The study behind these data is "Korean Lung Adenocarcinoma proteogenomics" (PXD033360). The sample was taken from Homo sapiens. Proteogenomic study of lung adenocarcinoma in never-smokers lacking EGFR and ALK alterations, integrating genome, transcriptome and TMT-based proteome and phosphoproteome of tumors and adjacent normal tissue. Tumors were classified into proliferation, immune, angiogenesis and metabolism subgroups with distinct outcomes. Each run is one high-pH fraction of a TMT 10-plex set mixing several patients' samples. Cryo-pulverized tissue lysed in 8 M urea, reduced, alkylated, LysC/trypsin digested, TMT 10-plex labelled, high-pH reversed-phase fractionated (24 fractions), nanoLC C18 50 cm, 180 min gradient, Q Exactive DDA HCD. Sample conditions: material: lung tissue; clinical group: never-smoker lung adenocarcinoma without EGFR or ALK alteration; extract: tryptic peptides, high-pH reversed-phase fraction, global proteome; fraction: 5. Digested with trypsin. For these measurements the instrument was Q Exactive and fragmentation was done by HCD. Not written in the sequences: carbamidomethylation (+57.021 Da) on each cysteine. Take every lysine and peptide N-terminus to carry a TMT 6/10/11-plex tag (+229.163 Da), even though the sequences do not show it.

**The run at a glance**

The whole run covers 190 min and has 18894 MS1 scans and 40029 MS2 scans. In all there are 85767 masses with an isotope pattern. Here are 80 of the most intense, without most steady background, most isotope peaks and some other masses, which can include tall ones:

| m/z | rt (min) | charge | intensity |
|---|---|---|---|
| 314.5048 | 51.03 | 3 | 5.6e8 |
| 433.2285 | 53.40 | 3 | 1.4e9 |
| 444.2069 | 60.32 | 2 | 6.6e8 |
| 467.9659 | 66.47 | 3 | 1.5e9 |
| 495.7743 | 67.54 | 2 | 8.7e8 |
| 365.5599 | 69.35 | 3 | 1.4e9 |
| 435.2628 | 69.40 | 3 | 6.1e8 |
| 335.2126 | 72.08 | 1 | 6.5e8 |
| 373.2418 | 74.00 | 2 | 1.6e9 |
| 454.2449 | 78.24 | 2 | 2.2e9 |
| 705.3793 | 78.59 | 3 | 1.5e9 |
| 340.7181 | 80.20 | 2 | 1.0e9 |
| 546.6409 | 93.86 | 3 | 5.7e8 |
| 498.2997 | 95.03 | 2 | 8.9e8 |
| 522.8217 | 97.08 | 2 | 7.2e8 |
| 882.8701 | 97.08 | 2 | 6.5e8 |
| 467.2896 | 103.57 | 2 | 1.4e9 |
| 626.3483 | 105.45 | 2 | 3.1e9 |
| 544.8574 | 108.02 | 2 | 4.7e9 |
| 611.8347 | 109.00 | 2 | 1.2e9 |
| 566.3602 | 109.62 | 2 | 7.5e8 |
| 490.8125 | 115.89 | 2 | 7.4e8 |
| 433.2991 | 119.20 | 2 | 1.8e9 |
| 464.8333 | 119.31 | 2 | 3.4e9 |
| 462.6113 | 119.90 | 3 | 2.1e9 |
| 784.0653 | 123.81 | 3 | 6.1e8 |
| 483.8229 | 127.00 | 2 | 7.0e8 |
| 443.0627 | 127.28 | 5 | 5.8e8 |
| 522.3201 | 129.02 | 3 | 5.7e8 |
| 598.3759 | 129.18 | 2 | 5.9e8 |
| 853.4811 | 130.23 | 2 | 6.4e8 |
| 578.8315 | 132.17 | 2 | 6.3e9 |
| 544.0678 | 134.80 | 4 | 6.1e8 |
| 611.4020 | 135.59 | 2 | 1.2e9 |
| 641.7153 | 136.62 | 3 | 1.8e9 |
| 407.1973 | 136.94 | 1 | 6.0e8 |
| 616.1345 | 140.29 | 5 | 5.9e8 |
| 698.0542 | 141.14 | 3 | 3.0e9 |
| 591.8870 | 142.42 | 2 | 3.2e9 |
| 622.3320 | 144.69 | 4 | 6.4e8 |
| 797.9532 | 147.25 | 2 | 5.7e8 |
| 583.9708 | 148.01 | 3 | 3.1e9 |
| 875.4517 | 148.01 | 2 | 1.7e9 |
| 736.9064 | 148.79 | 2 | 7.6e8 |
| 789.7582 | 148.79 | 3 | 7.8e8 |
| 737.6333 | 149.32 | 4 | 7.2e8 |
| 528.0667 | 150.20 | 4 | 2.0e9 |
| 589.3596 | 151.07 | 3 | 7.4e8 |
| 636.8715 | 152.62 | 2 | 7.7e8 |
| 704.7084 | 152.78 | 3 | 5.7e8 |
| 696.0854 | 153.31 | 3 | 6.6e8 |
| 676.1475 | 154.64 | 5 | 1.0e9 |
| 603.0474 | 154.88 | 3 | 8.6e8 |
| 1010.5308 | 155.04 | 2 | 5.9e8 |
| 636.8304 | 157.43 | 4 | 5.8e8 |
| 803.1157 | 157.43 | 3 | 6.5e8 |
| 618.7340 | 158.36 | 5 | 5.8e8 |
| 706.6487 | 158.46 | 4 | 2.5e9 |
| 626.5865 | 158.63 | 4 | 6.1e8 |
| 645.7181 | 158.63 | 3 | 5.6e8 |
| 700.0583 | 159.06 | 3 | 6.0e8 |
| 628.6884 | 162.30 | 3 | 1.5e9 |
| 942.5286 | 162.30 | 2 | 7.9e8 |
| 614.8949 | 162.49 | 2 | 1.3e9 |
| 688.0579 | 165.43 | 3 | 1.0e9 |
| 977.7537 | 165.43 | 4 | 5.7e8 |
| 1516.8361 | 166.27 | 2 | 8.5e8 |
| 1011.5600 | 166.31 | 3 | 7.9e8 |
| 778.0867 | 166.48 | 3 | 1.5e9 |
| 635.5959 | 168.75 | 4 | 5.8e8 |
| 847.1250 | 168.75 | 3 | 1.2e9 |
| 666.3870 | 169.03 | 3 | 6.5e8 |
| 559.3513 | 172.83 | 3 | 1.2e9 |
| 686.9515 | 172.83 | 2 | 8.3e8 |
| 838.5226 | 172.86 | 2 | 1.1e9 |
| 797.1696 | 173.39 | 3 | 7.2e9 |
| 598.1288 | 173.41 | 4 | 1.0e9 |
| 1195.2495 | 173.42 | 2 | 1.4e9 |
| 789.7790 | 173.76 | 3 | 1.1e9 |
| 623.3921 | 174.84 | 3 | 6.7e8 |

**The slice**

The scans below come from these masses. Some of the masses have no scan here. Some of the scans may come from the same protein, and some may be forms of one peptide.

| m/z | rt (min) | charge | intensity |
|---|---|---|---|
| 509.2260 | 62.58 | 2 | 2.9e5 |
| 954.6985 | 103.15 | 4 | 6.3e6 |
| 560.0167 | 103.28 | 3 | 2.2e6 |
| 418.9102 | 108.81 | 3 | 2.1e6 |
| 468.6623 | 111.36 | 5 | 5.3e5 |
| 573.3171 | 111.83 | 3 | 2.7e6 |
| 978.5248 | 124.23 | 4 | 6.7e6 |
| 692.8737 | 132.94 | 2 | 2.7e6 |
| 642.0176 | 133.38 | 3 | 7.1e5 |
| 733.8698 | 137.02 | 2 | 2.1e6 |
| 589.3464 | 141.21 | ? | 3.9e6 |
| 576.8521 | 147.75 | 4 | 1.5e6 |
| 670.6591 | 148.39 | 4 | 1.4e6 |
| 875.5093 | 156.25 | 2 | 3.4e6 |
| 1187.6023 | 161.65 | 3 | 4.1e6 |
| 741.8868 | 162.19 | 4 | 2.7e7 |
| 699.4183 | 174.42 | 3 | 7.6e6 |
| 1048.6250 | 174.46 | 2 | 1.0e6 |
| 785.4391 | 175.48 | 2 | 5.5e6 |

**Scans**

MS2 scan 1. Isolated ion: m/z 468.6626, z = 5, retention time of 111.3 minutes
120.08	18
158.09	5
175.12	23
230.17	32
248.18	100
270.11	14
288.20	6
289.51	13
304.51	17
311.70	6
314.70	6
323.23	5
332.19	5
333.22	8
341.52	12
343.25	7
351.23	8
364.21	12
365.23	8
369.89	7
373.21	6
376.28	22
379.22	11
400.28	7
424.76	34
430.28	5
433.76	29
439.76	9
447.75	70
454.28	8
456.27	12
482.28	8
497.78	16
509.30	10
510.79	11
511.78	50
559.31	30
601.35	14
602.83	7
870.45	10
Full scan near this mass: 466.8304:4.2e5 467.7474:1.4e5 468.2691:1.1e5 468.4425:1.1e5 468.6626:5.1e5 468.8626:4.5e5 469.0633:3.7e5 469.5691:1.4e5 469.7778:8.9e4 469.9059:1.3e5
Ions assigned: 376.28: y1, 351.23: y4^2, 424.76: y5^2, 482.28: y6^2, 510.79: y7^2, 559.31: y8^2, 602.83: y9^2, 343.25: b1, 314.70: b3^2, 379.22: b4^2, 447.75: b5^2, 511.78: b6^2, 341.52: b6^3, 270.11: int(PGD), 120.08: imm(F), 230.17: intact tag
Shortlist:
1) IEREHQISPGDFPN(+0.98)LK (prob. 0.65)
2) IEREHQISPGDFPNLK via the M+1 peak (prob. 0.20)
Source protein: EH domain-containing protein 3 (EHD3, Q9NZN3)

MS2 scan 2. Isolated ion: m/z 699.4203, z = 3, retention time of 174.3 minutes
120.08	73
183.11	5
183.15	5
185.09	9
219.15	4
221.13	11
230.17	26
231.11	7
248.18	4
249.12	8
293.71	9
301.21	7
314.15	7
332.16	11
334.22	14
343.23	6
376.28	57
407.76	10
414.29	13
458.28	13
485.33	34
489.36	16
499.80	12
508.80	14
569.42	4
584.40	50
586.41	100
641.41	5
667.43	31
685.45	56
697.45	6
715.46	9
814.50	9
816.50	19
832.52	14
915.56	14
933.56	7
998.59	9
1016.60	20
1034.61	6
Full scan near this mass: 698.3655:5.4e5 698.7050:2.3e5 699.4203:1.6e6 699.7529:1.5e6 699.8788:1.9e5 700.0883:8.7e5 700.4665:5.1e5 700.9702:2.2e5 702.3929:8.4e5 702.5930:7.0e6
Ions assigned: 376.28: y1, 489.36: y2, 586.41: y3, 293.71: y3^2, 715.46: y4, 816.50: y5, 301.21: b1, 414.29: b2, 485.33: b3, 584.40: b4, 685.45: b5, 832.52: b6, 933.56: b7, 1034.61: b8, 697.45: y4-18, 667.43: b5-18, 814.50: b6-18, 1016.60: b8-18, 221.13: int(TF-28), 231.11: int(TF-18), 249.12: int(TF), 120.08: imm(F), 230.17: intact tag
Shortlist:
1) ALAVTFTTFVTEPLK (prob. 0.99)
Source protein: Chloride channel CLIC-like protein 1 (CLCC1, Q96S66)

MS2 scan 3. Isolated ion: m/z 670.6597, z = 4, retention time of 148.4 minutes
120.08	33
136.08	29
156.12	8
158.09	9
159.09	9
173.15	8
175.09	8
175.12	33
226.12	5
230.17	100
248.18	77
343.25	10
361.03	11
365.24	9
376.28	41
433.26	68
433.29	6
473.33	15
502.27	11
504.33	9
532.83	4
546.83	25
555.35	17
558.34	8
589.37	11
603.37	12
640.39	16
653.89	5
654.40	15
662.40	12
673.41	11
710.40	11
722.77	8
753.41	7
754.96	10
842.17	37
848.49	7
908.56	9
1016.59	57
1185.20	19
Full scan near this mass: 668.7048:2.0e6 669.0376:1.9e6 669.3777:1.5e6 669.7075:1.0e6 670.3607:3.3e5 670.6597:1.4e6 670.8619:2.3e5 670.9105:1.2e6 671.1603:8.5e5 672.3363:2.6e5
Ions assigned: 175.12: y1, 662.40: y5, 848.49: y7, 1016.59: y9, 433.26: b3^2, 546.83: b5^2, 603.37: b6^2, 653.89: b7^2, 555.35: b8^3, 640.39: b11^3, 673.41: b12^3, 158.09: y1-17, 365.24: a1, 120.08: imm(F), 136.08: imm(Y), 230.17: intact tag
Shortlist:
1) YKDINITKPASVFVQLR (prob. 0.99)
Source protein: Nuclear factor NF-kappa-B p105 subunit (NFKB1, P19838)

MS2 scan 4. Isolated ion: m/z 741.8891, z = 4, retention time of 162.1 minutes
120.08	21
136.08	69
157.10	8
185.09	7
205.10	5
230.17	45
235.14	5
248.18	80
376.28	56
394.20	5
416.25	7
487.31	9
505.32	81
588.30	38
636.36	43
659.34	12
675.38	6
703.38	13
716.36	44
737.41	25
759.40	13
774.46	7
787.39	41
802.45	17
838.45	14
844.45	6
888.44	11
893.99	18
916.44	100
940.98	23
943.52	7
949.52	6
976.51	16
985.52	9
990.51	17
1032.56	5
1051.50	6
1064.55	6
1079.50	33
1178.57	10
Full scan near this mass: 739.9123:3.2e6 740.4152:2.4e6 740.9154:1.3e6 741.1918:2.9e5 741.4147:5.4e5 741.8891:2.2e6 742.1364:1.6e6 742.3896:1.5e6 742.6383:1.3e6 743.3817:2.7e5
Ions assigned: none
Shortlist: no confident match

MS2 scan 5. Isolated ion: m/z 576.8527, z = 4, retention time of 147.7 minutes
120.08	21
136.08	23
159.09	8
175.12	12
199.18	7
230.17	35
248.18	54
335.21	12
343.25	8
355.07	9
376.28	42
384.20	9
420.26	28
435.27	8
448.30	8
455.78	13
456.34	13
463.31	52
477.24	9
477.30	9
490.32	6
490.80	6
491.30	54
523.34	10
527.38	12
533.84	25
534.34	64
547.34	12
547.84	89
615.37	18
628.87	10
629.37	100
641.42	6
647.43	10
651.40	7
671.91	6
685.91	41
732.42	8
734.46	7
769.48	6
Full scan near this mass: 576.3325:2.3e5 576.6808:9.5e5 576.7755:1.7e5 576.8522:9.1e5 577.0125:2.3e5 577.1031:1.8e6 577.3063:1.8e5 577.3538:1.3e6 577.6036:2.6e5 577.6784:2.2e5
Ions assigned: 376.28: y1, 463.31: y2, 534.34: y3, 647.43: y4, 734.46: y5, 420.26: b3^2, 455.78: b4^2, 491.30: b5^2, 547.84: b6^2, 629.37: b7^2, 685.91: b8^2, 136.08: imm(Y), 230.17: intact tag
Shortlist:
1) HKDAAIYLVTSLASK (prob. 0.99)
Source protein: Exportin-2 (CSE1L, P55060)

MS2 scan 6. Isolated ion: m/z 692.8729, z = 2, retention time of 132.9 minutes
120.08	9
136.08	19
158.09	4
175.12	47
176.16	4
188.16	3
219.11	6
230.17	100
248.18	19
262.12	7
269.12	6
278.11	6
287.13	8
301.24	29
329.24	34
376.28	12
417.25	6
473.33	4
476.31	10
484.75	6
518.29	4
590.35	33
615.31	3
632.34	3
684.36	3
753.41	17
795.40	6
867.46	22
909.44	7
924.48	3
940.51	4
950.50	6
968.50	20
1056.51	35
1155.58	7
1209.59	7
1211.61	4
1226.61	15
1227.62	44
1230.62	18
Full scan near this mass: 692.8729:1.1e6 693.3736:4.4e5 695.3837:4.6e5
Ions assigned: 175.12: y1, 417.25: y3, 518.29: y4, 632.34: y5, 795.40: y6, 909.44: y7, 1056.51: y8, 329.24: b1, 476.31: b2, 590.35: b3, 753.41: b4, 867.46: b5, 968.50: b6, 158.09: y1-17, 287.13: y2-17, 615.31: y5-17, 950.50: b6-18, 301.24: a1, 940.51: a6, 684.36: parent-17^2, 262.12: int(FN), 278.11: int(NY), 120.08: imm(F), 136.08: imm(Y), 230.17: intact tag
Shortlist:
1) VFNYNTLER (prob. 0.99)
Source protein: Coatomer subunit beta' (COPB2, P35606)

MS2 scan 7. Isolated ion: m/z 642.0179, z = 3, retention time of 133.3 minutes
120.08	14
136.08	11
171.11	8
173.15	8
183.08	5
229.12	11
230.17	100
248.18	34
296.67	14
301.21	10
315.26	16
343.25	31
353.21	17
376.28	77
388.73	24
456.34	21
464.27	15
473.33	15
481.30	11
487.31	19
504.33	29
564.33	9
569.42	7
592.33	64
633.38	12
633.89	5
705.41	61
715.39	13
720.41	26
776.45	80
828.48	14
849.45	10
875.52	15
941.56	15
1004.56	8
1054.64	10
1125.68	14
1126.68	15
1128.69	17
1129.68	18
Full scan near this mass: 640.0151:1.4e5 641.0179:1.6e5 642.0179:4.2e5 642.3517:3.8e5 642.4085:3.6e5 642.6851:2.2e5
Ions assigned: 376.28: y1, 504.33: y2, 633.38: y3, 720.41: y4, 849.45: y5, 301.21: b1, 464.27: b2, 592.33: b3, 705.41: b4, 776.45: b5, 875.52: b6, 1004.56: b7, 487.31: y2-17, 564.33: a3, 171.11: int(AV), 229.12: int(VE), 136.08: imm(Y), 230.17: intact tag
Shortlist:
1) AYQLAVEAESEQK (prob. 0.99)
Source protein: Coatomer subunit beta' (COPB2, P35606)

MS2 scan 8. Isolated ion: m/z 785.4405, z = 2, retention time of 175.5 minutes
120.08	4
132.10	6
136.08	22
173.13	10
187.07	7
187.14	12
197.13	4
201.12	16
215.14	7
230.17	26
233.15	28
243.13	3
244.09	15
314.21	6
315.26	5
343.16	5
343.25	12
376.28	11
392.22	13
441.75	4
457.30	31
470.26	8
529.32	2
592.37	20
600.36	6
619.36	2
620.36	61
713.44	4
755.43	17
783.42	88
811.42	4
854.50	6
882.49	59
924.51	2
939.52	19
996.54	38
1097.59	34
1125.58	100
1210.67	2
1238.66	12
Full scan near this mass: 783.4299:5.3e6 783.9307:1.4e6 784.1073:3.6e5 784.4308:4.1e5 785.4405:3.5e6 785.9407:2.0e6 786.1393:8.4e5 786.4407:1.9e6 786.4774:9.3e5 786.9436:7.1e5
Ions assigned: 132.10: y1, 233.15: y2, 343.25: b1, 457.30: b2, 620.36: b3, 783.42: b4, 882.49: b5, 939.52: b6, 996.54: b7, 1125.58: b8, 1238.66: b9, 215.14: y2-18, 314.21: y3-18, 315.26: a1, 592.37: a3, 755.43: a4, 854.50: a5, 1097.59: a8, 1210.67: a9, 173.13: int(VT-28), 187.07: int(GE), 201.12: int(VT), 243.13: int(EI), 244.09: int(GGE), 343.16: int(VGGE), 136.08: imm(Y), 230.17: intact tag
Shortlist:
1) LNYYVGGEIVTI (prob. 0.99)
Source protein: Coatomer subunit beta' (COPB2, P35606)

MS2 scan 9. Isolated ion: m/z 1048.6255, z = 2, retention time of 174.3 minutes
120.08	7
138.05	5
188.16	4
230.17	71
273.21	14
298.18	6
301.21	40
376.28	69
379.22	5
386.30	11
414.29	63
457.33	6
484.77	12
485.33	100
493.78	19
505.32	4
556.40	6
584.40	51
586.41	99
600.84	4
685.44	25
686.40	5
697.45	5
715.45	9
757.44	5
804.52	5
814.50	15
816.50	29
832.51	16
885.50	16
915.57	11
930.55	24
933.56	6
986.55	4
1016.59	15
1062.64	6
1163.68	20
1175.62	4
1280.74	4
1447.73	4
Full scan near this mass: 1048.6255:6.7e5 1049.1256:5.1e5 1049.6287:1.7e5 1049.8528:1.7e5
Same neutral mass as scan 2, in a different charge state and at about the same time. The peaks in common include that scan's b4, b5, b6, b7, y1, y3, y4 and y5.
Ions assigned: 376.28: y1, 586.41: y3, 715.45: y4, 816.50: y5, 915.57: y6, 1062.64: y7, 1163.68: y8, 301.21: b1, 414.29: b2, 485.33: b3, 584.40: b4, 685.44: b5, 832.51: b6, 933.56: b7, 1280.74: b10, 697.45: y4-18, 814.50: b6-18, 1016.59: b8-18, 273.21: a1, 386.30: a2, 457.33: a3, 556.40: a4, 804.52: a6, 120.08: imm(F), 230.17: intact tag
Shortlist:
1) ALAVTFTTFVTEPLK (prob. 0.99)
Source protein: Chloride channel CLIC-like protein 1 (CLCC1, Q96S66)

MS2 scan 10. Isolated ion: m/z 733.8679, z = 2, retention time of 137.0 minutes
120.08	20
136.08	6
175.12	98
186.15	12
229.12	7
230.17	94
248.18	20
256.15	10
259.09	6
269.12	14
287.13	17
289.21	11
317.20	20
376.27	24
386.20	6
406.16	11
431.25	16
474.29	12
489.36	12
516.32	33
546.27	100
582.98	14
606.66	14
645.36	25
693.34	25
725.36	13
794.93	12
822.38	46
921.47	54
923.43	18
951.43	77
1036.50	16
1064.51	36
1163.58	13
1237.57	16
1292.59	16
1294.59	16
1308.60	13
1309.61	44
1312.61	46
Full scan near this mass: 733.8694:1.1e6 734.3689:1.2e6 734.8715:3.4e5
Ions assigned: 175.12: y1, 516.32: y4, 645.36: y5, 921.47: y7, 1036.50: y8, 317.20: b1, 431.25: b2, 546.27: b3, 693.34: b4, 822.38: b5, 951.43: b6, 1064.51: b7, 1163.58: b8, 287.13: y2-17, 386.20: y3-17, 289.21: a1, 923.43: a6, 725.36: parent-17^2, 229.12: int(VE), 259.09: int(EE), 406.16: int(FEE), 120.08: imm(F), 230.17: intact tag
Shortlist:
1) SNDFEELVER (prob. 0.99)
Source protein: Interferon regulatory factor 4 (IRF4, Q15306)

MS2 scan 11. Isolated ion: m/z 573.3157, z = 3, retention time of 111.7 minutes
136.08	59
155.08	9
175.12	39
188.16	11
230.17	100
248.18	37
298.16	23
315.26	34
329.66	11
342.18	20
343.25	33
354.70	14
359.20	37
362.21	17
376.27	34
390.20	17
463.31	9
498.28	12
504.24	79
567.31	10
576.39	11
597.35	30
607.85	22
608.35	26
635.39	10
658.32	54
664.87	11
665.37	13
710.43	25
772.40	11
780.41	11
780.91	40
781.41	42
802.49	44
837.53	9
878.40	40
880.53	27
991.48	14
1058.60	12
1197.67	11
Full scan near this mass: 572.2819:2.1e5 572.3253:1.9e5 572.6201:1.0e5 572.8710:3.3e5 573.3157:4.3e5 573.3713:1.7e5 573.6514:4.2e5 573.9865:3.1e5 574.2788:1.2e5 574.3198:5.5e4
Ions assigned: 175.12: y1, 359.20: y3, 607.85: y11^2, 664.87: y12^2, 390.20: b1, 504.24: b2, 658.32: b4, 878.40: b6, 991.48: b7, 342.18: y3-17, 498.28: y4-17, 597.35: y5-17, 710.43: y6-17, 880.53: y8-17, 1197.67: y11-17, 362.21: a1, 567.31: parent-18^3, 155.08: int(PG), 136.08: imm(Y), 230.17: intact tag, 608.35: y11^2 iso1, 665.37: y12^2 iso1
Shortlist:
1) CNPGYGLLVRPSR (prob. 0.99)
Source protein: Kinesin-like protein KIF13B (KIF13B, Q9NQT8)

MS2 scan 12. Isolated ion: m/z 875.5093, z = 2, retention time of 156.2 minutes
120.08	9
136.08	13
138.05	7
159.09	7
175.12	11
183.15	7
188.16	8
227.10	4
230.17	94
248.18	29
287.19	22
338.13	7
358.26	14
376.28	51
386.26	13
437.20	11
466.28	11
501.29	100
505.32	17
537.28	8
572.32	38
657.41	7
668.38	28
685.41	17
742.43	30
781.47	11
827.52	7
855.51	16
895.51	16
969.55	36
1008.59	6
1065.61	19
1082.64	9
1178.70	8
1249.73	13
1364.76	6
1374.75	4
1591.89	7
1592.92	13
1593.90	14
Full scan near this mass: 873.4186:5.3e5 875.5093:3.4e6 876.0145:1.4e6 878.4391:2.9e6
Ions assigned: 376.28: y1, 505.32: y2, 668.38: y3, 781.47: y4, 895.51: y5, 1008.59: y6, 1065.61: y7, 1178.70: y8, 1249.73: y9, 1364.76: y10, 287.19: b1, 386.26: b2, 501.29: b3, 572.32: b4, 685.41: b5, 742.43: b6, 855.51: b7, 969.55: b8, 1082.64: b9, 1374.75: b11, 358.26: a2, 657.41: a5, 827.52: a7, 136.08: imm(Y), 230.17: intact tag
Shortlist:
1) GVDALGLNIYEK (prob. 0.99)
Source protein: Ezrin (EZR, P15311)

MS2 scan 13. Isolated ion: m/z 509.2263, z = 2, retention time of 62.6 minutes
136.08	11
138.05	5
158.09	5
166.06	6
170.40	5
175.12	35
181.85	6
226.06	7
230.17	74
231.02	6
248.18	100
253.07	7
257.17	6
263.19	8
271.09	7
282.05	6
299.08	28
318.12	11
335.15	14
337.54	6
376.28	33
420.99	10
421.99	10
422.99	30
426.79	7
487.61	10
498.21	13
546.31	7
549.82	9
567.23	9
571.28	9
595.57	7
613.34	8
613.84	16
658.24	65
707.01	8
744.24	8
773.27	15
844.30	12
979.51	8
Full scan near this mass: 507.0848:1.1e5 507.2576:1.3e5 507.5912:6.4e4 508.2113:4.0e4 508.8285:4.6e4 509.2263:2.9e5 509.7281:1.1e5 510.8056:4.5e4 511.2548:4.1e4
Ions assigned: none
Shortlist: not identified

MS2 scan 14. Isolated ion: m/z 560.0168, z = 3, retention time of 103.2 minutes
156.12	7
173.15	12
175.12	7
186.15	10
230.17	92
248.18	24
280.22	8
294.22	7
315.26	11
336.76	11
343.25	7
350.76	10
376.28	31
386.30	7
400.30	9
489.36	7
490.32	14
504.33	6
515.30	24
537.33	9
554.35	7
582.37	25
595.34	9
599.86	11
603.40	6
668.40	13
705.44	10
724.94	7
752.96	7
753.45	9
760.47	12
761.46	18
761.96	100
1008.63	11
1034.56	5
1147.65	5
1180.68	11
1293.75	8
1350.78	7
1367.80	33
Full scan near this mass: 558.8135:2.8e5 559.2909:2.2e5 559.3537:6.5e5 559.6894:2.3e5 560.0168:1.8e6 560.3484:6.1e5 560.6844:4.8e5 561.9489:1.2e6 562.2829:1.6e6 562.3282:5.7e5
Ions assigned: 376.28: y1, 489.36: y2, 705.44: y4, 582.37: y6^2, 668.40: y8^2, 343.25: b1, 515.30: b3, 595.34: b7^2, 315.26: a1, 230.17: intact tag
Shortlist:
1) IGDTKSEIK (prob. 0.99)
Source protein: Histamine N-methyltransferase (HNMT, P50135)

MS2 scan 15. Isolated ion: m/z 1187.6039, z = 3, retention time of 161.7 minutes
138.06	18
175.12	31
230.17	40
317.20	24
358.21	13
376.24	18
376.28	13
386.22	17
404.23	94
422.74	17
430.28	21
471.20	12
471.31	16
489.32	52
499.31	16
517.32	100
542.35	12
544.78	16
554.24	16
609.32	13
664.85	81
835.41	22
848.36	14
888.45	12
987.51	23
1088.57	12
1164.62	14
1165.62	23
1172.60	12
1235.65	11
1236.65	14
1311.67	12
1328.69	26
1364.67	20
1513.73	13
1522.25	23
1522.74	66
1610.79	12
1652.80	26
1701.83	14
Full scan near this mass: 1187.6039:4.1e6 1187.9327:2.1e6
Ions assigned: 175.12: y1, 430.28: y4, 358.21: y6^2, 422.74: y7^2, 1328.69: y12, 664.85: y12^2, 835.41: y15^2, 1522.25: y28^2, 317.20: b1, 404.23: b2, 517.32: b3, 888.45: b7, 987.51: b8, 1088.57: b9, 1364.67: b11, 1311.67: y12-17, 1652.80: y15-17, 1513.73: y28-17^2, 386.22: b2-18, 499.31: b3-18, 376.24: a2, 489.32: a3, 471.20: int(PGCGV), 230.17: intact tag, 1522.74: y28^2 iso1
Shortlist:
1) SSIPGCGVTFEIVSNIPEDAQGVEEREALAR via the M+1 peak (prob. 0.90)
Source protein: Kinesin-like protein KIF13B (KIF13B, Q9NQT8)

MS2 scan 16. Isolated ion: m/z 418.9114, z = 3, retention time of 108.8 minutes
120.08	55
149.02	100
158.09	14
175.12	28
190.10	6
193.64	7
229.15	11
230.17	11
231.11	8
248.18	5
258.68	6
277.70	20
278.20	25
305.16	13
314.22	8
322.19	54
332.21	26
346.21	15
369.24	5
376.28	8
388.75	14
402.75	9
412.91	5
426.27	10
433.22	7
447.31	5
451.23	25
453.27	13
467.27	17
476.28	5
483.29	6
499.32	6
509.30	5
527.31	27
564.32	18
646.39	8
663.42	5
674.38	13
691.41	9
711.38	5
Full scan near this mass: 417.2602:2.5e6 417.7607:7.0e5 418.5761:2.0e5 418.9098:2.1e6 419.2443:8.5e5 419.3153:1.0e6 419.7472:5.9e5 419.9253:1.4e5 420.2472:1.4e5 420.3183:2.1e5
Ions assigned: 175.12: y1, 322.19: y2, 451.23: y3, 564.32: y4, 711.38: y5, 193.64: b1^2, 691.41: b4, 346.21: b4^2, 402.75: b5^2, 467.27: b6^2, 158.09: y1-17, 305.16: y2-17, 433.22: y3-18, 426.27: b2-17, 527.31: b3-17, 674.38: b4-17, 663.42: a4, 412.91: parent-18^3, 120.08: imm(F), 230.17: intact tag
Shortlist:
1) RGTFIEFR (prob. 0.99)
Source protein: Phosphomannomutase 2 (PMM2, O15305) (or a close relative)

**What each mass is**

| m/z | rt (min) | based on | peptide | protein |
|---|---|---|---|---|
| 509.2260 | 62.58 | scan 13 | unlabelled | - |
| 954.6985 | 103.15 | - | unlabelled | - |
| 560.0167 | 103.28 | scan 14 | IGDTKSEIK | HNMT |
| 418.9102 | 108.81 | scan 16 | RGTFIEFR | PMM2 (or a close relative) |
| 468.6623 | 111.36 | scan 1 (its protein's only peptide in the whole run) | IEREHQISPGDFPN(+0.98)LK (uncertain) | EHD3 (rests on one peptide) |
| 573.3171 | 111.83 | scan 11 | CNPGYGLLVRPSR | KIF13B |
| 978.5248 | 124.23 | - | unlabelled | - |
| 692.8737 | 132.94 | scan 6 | VFNYNTLER | COPB2 |
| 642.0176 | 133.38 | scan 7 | AYQLAVEAESEQK | COPB2 |
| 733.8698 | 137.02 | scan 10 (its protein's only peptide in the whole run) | SNDFEELVER | IRF4 (rests on one peptide) |
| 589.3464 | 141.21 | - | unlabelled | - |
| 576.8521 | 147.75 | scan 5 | HKDAAIYLVTSLASK | CSE1L |
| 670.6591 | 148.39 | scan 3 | YKDINITKPASVFVQLR | NFKB1 |
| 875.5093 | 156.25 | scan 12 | GVDALGLNIYEK | EZR |
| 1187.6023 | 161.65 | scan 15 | SSIPGCGVTFEIVSNIPEDAQGVEEREALAR via the M+1 peak | KIF13B |
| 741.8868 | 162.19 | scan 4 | unlabelled | - |
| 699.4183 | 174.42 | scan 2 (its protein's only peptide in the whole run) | ALAVTFTTFVTEPLK | CLCC1 (rests on one peptide) |
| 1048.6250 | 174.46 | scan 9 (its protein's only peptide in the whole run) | ALAVTFTTFVTEPLK | CLCC1 (rests on one peptide) |
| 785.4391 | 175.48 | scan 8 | LNYYVGGEIVTI | COPB2 |

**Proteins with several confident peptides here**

- Scans 6, 7 and 8: 3 peptides of Coatomer subunit beta' (COPB2, P35606). These scans cover residues 83-91, 543-554 and 657-669 of its 906 residues.
- Scans 11 and 15: 2 peptides of Kinesin-like protein KIF13B (KIF13B, Q9NQT8). These scans cover residues 1293-1323 and 1754-1766 of its 1826 residues.